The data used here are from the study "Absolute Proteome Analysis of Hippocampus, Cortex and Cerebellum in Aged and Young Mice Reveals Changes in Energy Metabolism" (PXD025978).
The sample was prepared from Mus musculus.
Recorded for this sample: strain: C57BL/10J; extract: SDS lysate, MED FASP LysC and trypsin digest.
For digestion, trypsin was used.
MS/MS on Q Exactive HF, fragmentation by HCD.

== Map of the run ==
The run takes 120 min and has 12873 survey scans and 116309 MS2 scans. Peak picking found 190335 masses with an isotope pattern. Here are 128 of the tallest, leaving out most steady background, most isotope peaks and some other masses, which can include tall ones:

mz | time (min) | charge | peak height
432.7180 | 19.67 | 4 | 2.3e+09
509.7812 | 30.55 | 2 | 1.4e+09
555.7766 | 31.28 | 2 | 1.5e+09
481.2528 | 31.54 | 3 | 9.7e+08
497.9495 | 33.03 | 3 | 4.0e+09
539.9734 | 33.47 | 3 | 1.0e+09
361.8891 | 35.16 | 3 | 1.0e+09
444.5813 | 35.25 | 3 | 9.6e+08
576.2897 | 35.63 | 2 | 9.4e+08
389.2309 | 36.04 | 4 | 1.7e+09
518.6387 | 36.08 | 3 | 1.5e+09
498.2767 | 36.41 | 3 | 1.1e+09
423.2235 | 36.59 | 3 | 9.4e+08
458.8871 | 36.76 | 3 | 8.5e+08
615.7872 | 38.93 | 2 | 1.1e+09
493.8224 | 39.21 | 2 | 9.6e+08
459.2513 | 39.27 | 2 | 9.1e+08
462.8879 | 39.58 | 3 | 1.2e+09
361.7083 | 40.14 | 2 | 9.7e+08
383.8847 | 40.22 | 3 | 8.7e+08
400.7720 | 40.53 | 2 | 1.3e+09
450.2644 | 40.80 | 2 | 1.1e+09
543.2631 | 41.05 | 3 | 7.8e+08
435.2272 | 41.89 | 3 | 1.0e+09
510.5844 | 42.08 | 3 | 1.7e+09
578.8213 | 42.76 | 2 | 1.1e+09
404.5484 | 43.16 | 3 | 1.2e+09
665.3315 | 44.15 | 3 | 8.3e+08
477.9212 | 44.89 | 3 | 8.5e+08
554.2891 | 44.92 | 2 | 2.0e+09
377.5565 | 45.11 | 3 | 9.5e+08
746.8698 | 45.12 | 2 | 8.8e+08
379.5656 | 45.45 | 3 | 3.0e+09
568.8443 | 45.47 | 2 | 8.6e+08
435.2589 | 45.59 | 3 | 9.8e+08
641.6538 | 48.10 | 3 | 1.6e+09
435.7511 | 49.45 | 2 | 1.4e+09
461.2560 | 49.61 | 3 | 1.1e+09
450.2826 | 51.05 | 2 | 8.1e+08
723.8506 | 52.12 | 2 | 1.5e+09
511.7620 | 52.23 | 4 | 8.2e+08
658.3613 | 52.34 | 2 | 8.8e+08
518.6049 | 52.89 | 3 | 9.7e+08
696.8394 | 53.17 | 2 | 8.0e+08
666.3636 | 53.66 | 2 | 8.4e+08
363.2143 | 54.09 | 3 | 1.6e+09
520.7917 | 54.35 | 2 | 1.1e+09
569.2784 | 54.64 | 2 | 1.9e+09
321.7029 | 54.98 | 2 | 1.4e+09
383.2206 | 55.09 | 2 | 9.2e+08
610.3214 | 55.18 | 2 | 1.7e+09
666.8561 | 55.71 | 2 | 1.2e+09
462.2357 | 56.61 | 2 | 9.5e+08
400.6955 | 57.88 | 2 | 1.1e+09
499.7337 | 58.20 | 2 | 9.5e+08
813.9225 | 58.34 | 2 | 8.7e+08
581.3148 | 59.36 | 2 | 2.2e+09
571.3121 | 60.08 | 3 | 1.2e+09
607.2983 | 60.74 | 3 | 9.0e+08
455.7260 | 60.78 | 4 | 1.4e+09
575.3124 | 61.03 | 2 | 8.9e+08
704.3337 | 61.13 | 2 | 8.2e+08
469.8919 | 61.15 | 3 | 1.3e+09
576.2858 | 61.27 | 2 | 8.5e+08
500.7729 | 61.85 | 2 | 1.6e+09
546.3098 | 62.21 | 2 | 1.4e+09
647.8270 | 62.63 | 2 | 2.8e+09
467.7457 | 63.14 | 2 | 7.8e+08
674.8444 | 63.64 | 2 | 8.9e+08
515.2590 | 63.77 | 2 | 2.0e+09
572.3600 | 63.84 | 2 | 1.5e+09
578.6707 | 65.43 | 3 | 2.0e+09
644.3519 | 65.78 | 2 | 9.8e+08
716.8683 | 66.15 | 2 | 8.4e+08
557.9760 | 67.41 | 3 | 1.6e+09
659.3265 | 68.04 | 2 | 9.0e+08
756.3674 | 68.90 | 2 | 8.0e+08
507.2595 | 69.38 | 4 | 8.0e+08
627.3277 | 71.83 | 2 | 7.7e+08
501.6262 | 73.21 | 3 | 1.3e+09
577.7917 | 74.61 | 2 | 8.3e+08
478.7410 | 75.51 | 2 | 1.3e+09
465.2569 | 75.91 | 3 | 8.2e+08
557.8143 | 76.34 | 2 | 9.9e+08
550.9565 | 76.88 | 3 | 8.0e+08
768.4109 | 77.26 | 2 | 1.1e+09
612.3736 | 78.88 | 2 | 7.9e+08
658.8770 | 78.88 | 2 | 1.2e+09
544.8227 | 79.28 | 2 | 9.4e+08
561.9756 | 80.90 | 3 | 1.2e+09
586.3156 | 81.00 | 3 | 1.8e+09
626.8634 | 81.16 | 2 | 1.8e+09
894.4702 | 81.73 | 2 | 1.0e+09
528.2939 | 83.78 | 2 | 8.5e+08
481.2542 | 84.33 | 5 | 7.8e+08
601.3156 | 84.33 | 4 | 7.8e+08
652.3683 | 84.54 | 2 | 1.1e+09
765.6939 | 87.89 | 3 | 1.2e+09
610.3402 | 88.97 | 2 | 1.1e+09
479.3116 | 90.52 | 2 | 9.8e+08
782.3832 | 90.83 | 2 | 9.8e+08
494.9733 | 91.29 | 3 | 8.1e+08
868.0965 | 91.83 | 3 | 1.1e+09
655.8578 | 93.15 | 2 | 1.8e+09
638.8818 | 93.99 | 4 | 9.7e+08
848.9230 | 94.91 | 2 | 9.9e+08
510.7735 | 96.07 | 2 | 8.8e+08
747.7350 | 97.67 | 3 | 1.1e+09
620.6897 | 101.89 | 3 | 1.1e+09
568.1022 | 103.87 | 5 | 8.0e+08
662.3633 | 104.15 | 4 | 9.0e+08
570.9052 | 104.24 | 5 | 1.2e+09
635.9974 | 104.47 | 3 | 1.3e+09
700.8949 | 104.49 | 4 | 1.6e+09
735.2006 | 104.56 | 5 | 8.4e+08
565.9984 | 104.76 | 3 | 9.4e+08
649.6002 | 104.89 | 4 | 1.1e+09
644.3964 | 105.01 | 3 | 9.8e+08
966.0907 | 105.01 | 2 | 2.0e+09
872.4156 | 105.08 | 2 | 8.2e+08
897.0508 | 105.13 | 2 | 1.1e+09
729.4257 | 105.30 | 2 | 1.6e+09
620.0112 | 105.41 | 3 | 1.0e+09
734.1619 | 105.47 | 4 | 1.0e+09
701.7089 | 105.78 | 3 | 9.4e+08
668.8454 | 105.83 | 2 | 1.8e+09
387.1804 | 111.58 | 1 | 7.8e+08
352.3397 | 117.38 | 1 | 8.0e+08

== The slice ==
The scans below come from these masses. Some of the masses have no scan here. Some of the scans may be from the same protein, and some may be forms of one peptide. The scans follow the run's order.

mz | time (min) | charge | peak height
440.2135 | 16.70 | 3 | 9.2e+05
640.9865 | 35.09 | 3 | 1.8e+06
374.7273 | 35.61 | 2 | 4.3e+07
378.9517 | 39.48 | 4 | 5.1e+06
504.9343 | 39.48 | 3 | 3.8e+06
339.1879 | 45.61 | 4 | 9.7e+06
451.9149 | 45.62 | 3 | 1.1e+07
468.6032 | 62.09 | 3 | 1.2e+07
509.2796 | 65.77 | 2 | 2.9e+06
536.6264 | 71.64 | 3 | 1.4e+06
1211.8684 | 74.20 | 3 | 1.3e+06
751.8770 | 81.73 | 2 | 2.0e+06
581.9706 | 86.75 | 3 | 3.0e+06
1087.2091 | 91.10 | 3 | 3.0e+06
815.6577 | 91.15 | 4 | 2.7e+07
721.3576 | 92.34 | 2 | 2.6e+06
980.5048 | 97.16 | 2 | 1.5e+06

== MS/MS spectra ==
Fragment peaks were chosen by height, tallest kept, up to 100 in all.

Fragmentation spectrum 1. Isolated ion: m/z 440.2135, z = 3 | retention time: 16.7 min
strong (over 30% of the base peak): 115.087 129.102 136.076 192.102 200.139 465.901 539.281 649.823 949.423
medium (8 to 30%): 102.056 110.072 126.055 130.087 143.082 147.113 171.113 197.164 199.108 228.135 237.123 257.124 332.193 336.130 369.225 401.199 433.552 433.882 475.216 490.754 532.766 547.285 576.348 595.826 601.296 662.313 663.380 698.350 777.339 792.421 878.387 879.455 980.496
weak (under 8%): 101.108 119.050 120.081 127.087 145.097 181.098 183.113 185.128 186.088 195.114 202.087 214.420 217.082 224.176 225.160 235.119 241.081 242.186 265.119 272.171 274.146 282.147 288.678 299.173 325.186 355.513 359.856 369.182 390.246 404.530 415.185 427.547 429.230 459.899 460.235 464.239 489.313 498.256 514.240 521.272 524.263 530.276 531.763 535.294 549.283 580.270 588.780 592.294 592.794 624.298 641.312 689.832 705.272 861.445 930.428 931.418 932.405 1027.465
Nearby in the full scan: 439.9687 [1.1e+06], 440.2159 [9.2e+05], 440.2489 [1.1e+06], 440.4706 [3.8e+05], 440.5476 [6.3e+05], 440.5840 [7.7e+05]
Interpretation: AANIATDDERDK
Match confidence: confident, 99%
Matched peaks:
101.108: immonium K
102.056: immonium E
115.087: a2
129.102: y1-H2O
130.087: y1-NH3
143.082: b2
147.113: y1
257.124: b3
274.146: y4^2
475.216: y8^2
531.763: y9^2
547.285: y4
580.270: y10-NH3^2
588.780: y10^2
624.298: y11^2
662.313: y5
777.339: y6
878.387: y7
931.418: y8-H2O
932.405: y8-NH3
949.423: y8

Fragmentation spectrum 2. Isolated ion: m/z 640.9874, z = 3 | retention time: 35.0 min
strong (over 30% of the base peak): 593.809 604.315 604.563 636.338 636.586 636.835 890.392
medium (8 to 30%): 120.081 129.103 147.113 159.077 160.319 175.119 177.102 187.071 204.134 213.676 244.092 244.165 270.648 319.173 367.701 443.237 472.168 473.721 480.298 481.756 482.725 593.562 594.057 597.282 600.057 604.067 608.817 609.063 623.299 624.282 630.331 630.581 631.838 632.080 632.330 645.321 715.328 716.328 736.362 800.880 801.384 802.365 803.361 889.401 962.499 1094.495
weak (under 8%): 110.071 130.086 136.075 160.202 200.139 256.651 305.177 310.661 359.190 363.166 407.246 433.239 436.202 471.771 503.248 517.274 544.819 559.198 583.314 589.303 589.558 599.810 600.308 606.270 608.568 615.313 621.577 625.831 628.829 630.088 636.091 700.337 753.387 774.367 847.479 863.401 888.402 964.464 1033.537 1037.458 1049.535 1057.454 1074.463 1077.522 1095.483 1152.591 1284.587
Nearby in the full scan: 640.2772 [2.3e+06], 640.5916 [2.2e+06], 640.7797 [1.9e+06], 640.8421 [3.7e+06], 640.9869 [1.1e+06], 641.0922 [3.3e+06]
Interpretation: TARNPPPLDANEPDNTAK
Match confidence: fairly confident, 90%
Matched peaks:
129.103: y1-H2O
130.086: y1-NH3
147.113: y1
200.139: y2-H2O
270.648: b5^2
310.661: b6-NH3^2
319.173: b6^2
359.190: b7-NH3^2
367.701: b7^2
433.239: y4
436.202: y8-NH3^2
443.237: b4
481.756: b9^2
517.274: b10^2
645.321: y6
774.367: y7
847.479: b8
888.402: y8
962.499: b9
1033.537: b10
1057.454: y10-NH3
1074.463: y10
1284.587: y12

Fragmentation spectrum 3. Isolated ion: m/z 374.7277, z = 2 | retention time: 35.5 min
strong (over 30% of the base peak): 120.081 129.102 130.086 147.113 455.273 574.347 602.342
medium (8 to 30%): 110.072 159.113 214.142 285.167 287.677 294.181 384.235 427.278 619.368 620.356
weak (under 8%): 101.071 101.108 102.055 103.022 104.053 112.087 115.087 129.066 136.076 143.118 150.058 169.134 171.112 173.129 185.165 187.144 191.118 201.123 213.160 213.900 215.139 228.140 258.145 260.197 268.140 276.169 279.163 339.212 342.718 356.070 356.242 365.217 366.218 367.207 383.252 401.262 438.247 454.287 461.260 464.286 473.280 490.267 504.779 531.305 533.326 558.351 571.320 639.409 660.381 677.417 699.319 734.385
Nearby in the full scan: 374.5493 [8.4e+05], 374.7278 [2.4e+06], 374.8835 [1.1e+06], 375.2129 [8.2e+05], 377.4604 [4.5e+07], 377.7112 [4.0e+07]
Interpretation: AGRVAFK
Match confidence: confident, 99%
Matched peaks:
101.071: a2
101.108: immonium K
112.087: immonium R-NH3
120.081: immonium F
129.066: b2
129.102: y1-H2O
130.086: y1-NH3
143.118: internal-VA-CO
147.113: y1
171.112: internal-VA
228.140: b5^2
268.140: b3-NH3
276.169: y2-H2O
285.167: b3
294.181: y2
339.212: y6^2
356.242: a4
365.217: y3
366.218: precursor-NH3^2
367.207: b4-NH3
384.235: b4
427.278: a5
438.247: b5-NH3
455.273: b5
464.286: y4
574.347: a6
602.342: b6
660.381: y6-NH3
677.417: y6

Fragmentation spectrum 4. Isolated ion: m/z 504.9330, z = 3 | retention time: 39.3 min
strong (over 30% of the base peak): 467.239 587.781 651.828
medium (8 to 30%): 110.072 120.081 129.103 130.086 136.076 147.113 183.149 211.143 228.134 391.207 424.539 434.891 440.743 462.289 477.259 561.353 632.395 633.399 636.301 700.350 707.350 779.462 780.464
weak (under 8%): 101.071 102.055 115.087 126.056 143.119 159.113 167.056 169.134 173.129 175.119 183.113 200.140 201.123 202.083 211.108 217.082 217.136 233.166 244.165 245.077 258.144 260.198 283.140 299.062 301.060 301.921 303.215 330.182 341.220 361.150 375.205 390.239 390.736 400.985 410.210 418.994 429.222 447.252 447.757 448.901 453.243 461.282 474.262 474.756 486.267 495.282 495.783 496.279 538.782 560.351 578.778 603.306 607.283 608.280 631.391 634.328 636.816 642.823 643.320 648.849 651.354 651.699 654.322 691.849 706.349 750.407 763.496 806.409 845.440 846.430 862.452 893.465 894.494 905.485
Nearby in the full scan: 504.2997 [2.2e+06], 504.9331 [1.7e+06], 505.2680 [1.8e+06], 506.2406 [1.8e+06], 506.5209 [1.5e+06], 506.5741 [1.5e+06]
Interpretation: IPPEEMRDLERK
Match confidence: confident, 99%
Matched peaks:
102.055: immonium E
129.103: y1-H2O
130.086: y1-NH3
147.113: y1
183.149: a2
211.143: b2
303.215: y2
434.891: y10^3
467.239: y11^3
474.262: y7^2
538.782: y8^2
603.306: y9^2
642.823: y10-H2O^2
643.320: y10-NH3^2
651.828: y10^2
691.849: y11-NH3^2
700.350: y11^2

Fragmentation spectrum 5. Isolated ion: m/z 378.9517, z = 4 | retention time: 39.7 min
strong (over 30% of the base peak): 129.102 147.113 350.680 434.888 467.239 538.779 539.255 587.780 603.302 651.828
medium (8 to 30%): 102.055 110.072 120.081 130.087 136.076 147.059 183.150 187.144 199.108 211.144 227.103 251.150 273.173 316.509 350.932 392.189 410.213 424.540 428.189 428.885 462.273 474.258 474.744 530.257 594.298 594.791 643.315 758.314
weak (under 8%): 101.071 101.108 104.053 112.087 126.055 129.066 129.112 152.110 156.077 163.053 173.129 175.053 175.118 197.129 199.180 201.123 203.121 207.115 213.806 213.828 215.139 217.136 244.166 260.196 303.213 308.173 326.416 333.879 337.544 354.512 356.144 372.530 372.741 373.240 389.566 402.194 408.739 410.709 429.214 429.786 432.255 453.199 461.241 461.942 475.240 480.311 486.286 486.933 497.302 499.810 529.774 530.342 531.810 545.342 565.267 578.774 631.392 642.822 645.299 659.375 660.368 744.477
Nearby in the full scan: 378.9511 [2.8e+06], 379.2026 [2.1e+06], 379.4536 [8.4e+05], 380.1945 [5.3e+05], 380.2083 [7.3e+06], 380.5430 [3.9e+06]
Same neutral mass as scan 4, at another charge and at about the same time. The peaks in common include that scan's y1, y2, y7^2, y8^2, y9^2, y10^2, y10^3 and y11^3.
Interpretation: IPPEEMRDLERK
Match confidence: confident, 99%
Matched peaks:
101.108: immonium K
102.055: immonium E
104.053: immonium M
112.087: immonium R-NH3
129.102: y1-H2O
129.112: immonium R
130.087: y1-NH3
147.113: y1
152.110: y2^2
183.150: a2
199.108: internal-PE-CO
211.144: b2
227.103: internal-PE
273.173: y4^2
303.213: y2
316.509: y7^3
326.416: y10^4
350.680: y11^4
350.932: y11^4 isotope
356.144: internal-PEE
408.739: y6^2
432.255: y3
434.888: y10^3
453.199: internal-PPEE
467.239: y11^3
474.258: y7^2
529.774: y8-H2O^2
538.779: y8^2
545.342: y4
594.298: y9-H2O^2
594.791: y9-NH3^2
603.302: y9^2
642.822: y10-H2O^2
643.315: y10-NH3^2
651.828: y10^2
660.368: y5
758.314: internal-PEEMRD

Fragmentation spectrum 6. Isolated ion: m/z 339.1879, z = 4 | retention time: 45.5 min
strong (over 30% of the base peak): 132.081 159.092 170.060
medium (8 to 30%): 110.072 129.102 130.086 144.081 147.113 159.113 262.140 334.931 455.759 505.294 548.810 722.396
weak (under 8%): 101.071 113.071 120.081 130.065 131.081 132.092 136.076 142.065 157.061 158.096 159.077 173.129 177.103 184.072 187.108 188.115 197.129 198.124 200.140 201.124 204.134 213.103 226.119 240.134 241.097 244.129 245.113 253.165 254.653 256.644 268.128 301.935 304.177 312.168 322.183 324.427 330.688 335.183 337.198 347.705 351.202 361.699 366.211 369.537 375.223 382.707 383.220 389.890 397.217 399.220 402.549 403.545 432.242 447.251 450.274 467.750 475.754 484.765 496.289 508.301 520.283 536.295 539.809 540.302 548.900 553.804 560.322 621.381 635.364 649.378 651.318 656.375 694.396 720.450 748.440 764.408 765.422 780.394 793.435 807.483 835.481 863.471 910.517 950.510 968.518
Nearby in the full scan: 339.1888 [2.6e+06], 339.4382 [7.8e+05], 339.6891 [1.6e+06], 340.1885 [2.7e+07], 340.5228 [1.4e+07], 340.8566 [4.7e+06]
Interpretation: WASVLREHIDK
Match confidence: confident, 99%
Matched peaks:
110.072: immonium H
129.102: y1-H2O
130.086: y1-NH3
147.113: y1
159.092: immonium W
188.115: y3^2
244.129: y2-H2O
245.113: y2-NH3
256.644: y4^2
262.140: y2
304.177: y7^3
334.931: precursor-NH3^4
335.183: precursor-NH3^4 isotope
337.198: y8^3
366.211: y9^3
375.223: y3
389.890: y10^3
399.220: y6^2
447.251: y7-NH3^2
455.759: y7^2
496.289: y8-H2O^2
505.294: y8^2
536.295: internal-LREH
539.809: y9-H2O^2
540.302: y9-NH3^2
548.810: y9^2
780.394: y6-NH3
910.517: y7

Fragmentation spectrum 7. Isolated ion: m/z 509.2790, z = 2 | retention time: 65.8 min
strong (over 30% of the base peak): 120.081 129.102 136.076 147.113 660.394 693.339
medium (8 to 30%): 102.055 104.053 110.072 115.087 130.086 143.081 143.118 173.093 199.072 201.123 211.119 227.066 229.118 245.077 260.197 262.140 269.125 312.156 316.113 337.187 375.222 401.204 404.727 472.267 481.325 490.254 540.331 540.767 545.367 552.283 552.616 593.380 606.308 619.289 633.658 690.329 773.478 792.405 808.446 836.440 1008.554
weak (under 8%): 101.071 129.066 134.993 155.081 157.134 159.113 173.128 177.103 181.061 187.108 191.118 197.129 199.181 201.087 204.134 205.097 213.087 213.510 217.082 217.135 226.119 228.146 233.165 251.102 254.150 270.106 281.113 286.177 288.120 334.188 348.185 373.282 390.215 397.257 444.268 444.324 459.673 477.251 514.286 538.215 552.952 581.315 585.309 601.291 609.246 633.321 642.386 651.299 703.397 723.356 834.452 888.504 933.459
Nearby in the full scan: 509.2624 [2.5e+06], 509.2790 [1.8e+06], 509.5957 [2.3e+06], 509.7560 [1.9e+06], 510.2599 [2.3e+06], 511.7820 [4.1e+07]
Interpretation: EDIDTALLK
Match confidence: confident, 99%
Matched peaks:
102.055: a1
129.102: y1-H2O
130.086: y1-NH3
147.113: y1
217.082: a2
227.066: b2-H2O
245.077: b2
260.197: y2
286.177: internal-TAL
288.120: internal-DTA
373.282: y3
401.204: internal-IDTA
444.324: y4
545.367: y5
642.386: y6-H2O
660.394: y6
773.478: y7
888.504: y8

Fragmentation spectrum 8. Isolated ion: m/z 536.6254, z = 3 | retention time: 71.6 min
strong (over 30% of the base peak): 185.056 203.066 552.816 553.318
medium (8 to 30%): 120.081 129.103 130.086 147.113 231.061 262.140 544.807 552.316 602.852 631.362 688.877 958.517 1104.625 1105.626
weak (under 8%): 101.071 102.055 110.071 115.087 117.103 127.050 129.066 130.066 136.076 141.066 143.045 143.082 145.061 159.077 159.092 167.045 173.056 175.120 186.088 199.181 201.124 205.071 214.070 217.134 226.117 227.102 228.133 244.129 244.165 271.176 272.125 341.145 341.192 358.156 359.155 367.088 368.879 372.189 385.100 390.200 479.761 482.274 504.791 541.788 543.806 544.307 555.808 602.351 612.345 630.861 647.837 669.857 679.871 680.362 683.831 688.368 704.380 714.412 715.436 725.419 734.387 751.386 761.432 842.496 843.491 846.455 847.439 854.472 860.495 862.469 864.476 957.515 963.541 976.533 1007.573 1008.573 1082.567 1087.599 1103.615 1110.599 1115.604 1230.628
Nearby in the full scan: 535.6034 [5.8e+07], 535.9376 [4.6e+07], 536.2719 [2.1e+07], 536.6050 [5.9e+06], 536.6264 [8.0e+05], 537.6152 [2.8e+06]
Interpretation: VQGAGLPMESAILHGK
Match confidence: fairly confident, 90%
Matched peaks:
101.071: immonium Q
102.055: immonium E
110.071: immonium H
129.103: y1-H2O
130.086: y1-NH3
147.113: y1
228.133: b2
341.192: y3
541.788: y10^2
725.419: y7
854.472: y8
1082.567: y10

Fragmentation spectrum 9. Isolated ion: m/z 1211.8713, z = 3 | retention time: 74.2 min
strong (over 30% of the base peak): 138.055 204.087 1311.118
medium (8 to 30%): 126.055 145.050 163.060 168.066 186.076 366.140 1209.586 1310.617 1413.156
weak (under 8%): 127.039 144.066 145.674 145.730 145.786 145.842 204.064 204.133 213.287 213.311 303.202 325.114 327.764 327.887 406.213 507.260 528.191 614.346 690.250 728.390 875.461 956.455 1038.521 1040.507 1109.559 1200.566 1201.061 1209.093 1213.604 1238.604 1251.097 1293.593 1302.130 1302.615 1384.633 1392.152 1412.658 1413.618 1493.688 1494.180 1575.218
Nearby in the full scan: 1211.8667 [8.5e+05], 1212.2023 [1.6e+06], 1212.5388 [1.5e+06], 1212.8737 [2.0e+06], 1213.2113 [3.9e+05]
Interpretation: MNRVINFYAGANQSMNVTCVGK plus an N-glycan of composition HexNAc2Hex5 (+1216.423 Da), site not determined
Match confidence: fairly confident, 90%
Matched peaks:
138.055: ox HexNAc fragment
144.066: ox HexNAc fragment
168.066: ox HexNAc-2H2O
186.076: ox HexNAc-H2O
204.087: ox HexNAc
204.133: y2
303.202: y3
366.140: ox HexHexNAc
406.213: y4
507.260: y5
528.191: ox Hex2HexNAc
614.346: b5
728.390: b6
875.461: b7
1038.521: b8
1109.559: b9
1209.093: Y0^2
1310.617: Y1^2

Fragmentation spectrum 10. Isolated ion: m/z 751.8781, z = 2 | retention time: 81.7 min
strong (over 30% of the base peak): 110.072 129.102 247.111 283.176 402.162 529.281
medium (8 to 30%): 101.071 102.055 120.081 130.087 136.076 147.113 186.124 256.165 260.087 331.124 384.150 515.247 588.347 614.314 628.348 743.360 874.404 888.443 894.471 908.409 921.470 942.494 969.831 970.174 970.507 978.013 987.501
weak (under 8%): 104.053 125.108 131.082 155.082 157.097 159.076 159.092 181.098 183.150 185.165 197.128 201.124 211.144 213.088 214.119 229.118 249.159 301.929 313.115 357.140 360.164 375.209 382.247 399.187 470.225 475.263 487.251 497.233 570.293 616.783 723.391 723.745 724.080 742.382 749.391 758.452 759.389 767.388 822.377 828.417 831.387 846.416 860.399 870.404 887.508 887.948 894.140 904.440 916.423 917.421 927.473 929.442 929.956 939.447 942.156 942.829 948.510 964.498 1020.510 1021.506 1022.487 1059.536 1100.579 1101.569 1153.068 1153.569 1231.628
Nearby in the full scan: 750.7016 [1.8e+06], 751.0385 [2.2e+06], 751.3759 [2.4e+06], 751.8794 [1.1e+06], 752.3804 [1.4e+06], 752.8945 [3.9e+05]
Interpretation: unidentified

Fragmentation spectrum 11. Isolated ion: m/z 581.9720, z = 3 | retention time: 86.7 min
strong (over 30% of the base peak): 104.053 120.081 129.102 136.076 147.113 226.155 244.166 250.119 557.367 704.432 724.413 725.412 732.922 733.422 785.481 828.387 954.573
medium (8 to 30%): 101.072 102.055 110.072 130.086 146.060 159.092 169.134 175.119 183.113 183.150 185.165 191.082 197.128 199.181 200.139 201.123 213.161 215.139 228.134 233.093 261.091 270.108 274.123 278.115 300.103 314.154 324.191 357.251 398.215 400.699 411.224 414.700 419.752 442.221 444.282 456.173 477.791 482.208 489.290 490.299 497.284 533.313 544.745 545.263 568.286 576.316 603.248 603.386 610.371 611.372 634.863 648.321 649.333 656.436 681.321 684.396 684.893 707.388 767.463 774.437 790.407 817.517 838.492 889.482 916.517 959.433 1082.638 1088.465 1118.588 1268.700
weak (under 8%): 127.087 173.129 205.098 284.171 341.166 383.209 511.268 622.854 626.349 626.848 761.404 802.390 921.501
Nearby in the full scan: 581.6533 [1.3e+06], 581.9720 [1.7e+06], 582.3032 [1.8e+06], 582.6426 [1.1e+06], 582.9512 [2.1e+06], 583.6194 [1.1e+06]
Interpretation: no reliable match

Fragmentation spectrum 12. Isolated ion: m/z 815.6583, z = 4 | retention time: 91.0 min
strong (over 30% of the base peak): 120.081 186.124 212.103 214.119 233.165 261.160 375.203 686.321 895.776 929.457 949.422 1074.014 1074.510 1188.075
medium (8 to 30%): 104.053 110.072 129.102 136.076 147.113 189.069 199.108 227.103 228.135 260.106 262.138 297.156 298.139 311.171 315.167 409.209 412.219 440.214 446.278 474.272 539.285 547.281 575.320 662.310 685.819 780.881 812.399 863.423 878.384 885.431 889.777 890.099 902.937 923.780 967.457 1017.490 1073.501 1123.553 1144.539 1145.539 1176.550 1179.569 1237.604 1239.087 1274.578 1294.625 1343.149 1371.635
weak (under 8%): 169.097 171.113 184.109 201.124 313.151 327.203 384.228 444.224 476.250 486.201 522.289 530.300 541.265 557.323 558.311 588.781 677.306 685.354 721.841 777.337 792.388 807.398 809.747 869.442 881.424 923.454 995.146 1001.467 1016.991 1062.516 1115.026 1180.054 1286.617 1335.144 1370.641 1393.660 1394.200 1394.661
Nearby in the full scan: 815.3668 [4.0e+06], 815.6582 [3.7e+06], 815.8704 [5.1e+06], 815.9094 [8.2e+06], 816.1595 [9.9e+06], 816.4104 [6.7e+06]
Compared with scan 1, the neutral mass is about 1940.99 Da heavier. Shared peaks include scan 1's y1, y4, y5, y6, y7, y8 and y10^2.
Interpretation: FLNVTPNVEVNVECRINAANIATDDERDK
Match confidence: confident, 99%
Matched peaks:
120.081: immonium F
129.102: y1-H2O
147.113: y1
171.113: internal-TP-CO
184.109: internal-PN-CO
186.124: internal-NV-CO
199.108: internal-TP
201.124: internal-VT
212.103: internal-PN
214.119: internal-NV
228.135: internal-LN
233.165: a2
261.160: b2
262.138: y2
297.156: internal-NVT-H2O
311.171: internal-PNV
313.151: internal-TPN
315.167: internal-NVT
327.203: internal-LNV
375.203: b3
412.219: internal-NVTP
440.214: y12^3
446.278: a4
474.272: b4
539.285: internal-PNVEV
547.281: y4
575.320: b5
588.781: y10^2
662.310: y5
777.337: y6
792.388: y21^3
863.423: y23^3
878.384: y7
895.776: y24^3
902.937: y16^2
929.457: y25^3
949.422: y8
967.457: y17^2
1016.991: y18^2
1017.490: y18^2 isotope
1062.516: y9
1074.014: y19^2
1074.510: y19^2 isotope
1115.026: y20-NH3^2
1123.553: y20^2
1176.550: y10
1179.569: y21-NH3^2
1188.075: y21^2
1237.604: y22^2
1294.625: y23^2
1343.149: y24^2
1393.660: y25^2

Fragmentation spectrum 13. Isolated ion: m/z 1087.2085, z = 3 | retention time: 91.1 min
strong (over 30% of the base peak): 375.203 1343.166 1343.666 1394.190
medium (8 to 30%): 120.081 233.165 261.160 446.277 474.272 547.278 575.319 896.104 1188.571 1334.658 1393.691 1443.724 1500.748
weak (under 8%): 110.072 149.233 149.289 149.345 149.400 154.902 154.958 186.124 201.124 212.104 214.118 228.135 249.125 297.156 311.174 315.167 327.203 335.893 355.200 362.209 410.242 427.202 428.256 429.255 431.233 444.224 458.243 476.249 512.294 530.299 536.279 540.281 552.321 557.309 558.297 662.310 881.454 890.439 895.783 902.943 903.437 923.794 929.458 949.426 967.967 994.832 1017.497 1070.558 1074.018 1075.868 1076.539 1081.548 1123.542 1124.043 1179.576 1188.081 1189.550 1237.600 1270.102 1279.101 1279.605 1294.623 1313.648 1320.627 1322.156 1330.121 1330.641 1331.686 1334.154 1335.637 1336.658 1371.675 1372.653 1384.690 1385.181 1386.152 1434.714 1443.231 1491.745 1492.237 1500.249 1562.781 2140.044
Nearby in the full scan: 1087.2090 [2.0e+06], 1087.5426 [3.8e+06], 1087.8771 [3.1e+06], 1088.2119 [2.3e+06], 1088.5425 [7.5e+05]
The same neutral mass as scan 12, at another charge and at about the same time. Recurring here: scan 12's y8, y16^2, y19^2, y20^2, y21^2, y22^2, y23^2 and y24^2.
Interpretation: FLNVTPNVEVNVECRINAANIATDDERDK
Match confidence: fairly confident, 90%
Matched peaks:
120.081: immonium F
186.124: internal-NV-CO
201.124: internal-VT
212.104: internal-PN
214.118: internal-NV
228.135: internal-LN
233.165: a2
261.160: b2
297.156: internal-NVT-H2O
311.174: internal-PNV
315.167: internal-NVT
327.203: internal-LNV
375.203: b3
446.277: a4
474.272: b4
547.278: y4
557.309: b5-H2O
558.297: b5-NH3
575.319: b5
662.310: y5
902.943: y16^2
903.437: y16^2 isotope
949.426: y8
1074.018: y19^2
1081.548: precursor-NH3^3
1123.542: y20^2
1124.043: y20^2 isotope
1179.576: y21-NH3^2
1188.081: y21^2
1237.600: y22^2
1294.623: y23^2
1334.154: y24-H2O^2
1334.658: y24-NH3^2
1343.166: y24^2
1343.666: y24^2 isotope
1384.690: y25-H2O^2
1385.181: y25-NH3^2
1393.691: y25^2
1394.190: y25^2 isotope
1434.714: y26-NH3^2
1443.231: y26^2
1443.724: y26^2 isotope
1500.249: y27^2
1500.748: y27^2 isotope

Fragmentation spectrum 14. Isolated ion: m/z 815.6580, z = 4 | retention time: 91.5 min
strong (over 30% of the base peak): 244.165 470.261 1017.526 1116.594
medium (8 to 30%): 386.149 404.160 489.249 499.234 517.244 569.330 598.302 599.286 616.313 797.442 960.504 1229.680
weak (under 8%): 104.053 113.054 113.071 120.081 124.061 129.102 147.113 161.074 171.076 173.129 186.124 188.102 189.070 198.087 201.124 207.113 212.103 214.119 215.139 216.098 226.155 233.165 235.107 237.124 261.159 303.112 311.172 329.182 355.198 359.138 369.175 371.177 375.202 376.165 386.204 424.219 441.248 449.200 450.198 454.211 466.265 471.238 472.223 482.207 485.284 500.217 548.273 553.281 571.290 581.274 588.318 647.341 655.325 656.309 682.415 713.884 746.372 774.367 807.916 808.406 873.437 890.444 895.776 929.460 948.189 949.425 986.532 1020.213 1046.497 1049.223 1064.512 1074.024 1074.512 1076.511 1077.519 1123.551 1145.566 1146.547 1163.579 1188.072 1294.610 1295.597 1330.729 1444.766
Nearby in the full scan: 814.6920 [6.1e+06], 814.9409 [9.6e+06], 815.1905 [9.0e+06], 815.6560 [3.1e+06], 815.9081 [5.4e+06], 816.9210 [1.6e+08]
The same neutral mass as scan 13, at another charge and at about the same time. The peaks in common include that scan's b2, b3, y8, y19^2, y20^2, y21^2 and y23^2.
Interpretation: FLNVTPNVEVNVECRINAANIATDDERDK
Match confidence: fairly confident, 90%
Matched peaks:
120.081: immonium F
129.102: y1-H2O
147.113: y1
233.165: a2
261.159: b2
375.202: b3
895.776: y24^3
929.460: y25^3
949.425: y8
1074.024: y19^2
1123.551: y20^2
1188.072: y21^2
1294.610: y23^2

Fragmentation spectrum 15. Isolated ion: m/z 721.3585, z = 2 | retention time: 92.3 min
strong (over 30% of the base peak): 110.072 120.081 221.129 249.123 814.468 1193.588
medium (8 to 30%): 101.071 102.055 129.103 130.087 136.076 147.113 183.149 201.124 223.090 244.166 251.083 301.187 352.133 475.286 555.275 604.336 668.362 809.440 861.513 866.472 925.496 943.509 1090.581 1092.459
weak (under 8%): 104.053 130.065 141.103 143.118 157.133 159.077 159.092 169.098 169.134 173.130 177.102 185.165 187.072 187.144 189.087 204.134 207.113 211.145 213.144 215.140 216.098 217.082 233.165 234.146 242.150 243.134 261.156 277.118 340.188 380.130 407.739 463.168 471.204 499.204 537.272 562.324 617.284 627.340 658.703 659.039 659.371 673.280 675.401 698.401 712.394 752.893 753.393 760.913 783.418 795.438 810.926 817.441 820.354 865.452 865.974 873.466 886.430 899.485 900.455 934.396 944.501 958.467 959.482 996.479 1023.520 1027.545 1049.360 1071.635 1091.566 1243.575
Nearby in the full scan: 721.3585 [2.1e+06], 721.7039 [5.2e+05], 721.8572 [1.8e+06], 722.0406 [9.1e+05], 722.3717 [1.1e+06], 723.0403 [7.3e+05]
Interpretation: TFCFEPLESQIK
Match confidence: confident, 99%
Matched peaks:
101.071: immonium Q
102.055: immonium E
120.081: immonium F
129.103: y1-H2O
130.087: y1-NH3
147.113: y1
183.149: internal-PL-CO
189.087: internal-ES-CO
211.145: internal-PL
215.140: internal-LE-CO
216.098: internal-SQ
217.082: internal-ES
221.129: a2
223.090: internal-FC-CO
242.150: internal-QI
243.134: internal-LE
249.123: b2
251.083: internal-FC
277.118: internal-FE
340.188: internal-EPL
352.133: b3
380.130: internal-CFE
407.739: y7^2
471.204: a4
475.286: y4
499.204: b4
555.275: internal-PLESQ
604.336: y5
668.362: internal-PLESQI
814.468: y7
925.496: y8-H2O
943.509: y8
1090.581: y9
1193.588: y10
Looks chimeric with: REEEEFNTGPLSVLTQSVK, charge 3, m/z 721.70; its peaks: y5 562.324, b5 673.280, y6 675.401, b6 820.354, b7 934.396, b9 1092.459

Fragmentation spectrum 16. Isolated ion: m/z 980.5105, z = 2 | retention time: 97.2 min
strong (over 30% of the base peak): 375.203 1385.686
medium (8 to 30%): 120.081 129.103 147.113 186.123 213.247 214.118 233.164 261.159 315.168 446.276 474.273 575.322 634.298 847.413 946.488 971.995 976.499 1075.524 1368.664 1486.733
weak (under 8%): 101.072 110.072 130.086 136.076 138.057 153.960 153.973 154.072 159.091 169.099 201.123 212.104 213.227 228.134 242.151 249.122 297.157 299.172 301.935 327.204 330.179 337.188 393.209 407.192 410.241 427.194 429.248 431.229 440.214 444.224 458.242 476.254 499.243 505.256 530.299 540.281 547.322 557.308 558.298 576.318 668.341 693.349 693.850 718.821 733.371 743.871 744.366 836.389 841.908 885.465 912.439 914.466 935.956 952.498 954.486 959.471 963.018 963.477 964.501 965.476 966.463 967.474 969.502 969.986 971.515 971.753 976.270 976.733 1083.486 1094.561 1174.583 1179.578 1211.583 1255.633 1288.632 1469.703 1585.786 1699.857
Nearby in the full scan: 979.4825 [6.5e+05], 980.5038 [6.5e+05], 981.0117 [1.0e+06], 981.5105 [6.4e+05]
Compared with scan 13, this peptide measures about 1299.60 Da lighter. The peaks in common include scan 13's b2, b3, b4 and b5.
Interpretation: FLNVTPNVEVNVECRIN
Match confidence: fairly confident, 90%
Matched peaks:
120.081: immonium F
186.123: internal-NV-CO
201.123: internal-VT
212.104: internal-PN
214.118: internal-NV
228.134: y2-H2O
233.164: a2
261.159: b2
297.157: internal-NVT-H2O
315.168: internal-NVT
327.204: internal-LNV
375.203: b3
440.214: internal-PNVE
446.276: a4
474.273: b4
505.256: y4
547.322: a5
557.308: b5-H2O
558.298: b5-NH3
575.322: b5
634.298: y5
693.349: y12^2
693.850: y12^2 isotope
733.371: y6
743.871: y13^2
841.908: y15-NH3^2
847.413: y7
914.466: b16^2
946.488: y8
971.995: precursor-NH3^2
1075.524: y9
1174.583: y10
1288.632: y11
1368.664: y12-NH3
1385.686: y12
1469.703: y13-NH3
1486.733: y13
1585.786: y14
1699.857: y15

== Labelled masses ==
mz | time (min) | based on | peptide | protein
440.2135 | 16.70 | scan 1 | AANIATDDERDK | Atp1b2
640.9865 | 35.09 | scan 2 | TARNPPPLDANEPDNTAK | Lias
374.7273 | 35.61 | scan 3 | AGRVAFK | Atp1b2
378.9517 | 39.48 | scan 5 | IPPEEMRDLERK | Dync1li2
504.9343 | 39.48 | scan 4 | IPPEEMRDLERK | Dync1li2
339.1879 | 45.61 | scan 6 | WASVLREHIDK | Dync1li2
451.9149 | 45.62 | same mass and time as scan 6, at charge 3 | WASVLREHIDK | Dync1li2
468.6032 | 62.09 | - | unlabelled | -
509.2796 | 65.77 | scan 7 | EDIDTALLK | Tgfbrap1
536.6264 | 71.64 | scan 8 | VQGAGLPMESAILHGK | Tgfbrap1
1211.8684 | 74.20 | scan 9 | MNRVINFYAGANQSMNVTCVGK and an N-glycan of composition HexNAc2Hex5 (+1216.423 Da), position not fixed by the fragments | Atp1b2
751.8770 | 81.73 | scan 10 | unlabelled | -
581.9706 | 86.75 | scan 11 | unlabelled | -
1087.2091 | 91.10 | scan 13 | FLNVTPNVEVNVECRINAANIATDDERDK | Atp1b2
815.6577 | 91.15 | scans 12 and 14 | FLNVTPNVEVNVECRINAANIATDDERDK | Atp1b2
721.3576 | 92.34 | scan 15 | TFCFEPLESQIK | Uba6
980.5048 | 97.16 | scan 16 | FLNVTPNVEVNVECRIN | Atp1b2

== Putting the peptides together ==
- Scans 1, 3, 9, 12, 13, 14 and 16: 5 peptides of Sodium/potassium-transporting ATPase subunit beta-2 (Atp1b2, P14231). These scans cover residues 182-203, 248-276 and 278-284 of its 290 residues.
- Scans 4, 5 and 6: 2 peptides of Cytoplasmic dynein 1 light intermediate chain 2 (Dync1li2, Q6PDL0). These scans cover residues 152-162 and 165-176 of its 492 residues.
- Scans 7 and 8: 2 peptides of Transforming growth factor-beta receptor-associated protein 1 (Tgfbrap1, Q3UR70). These scans cover residues 446-454 and 660-675 of its 860 residues.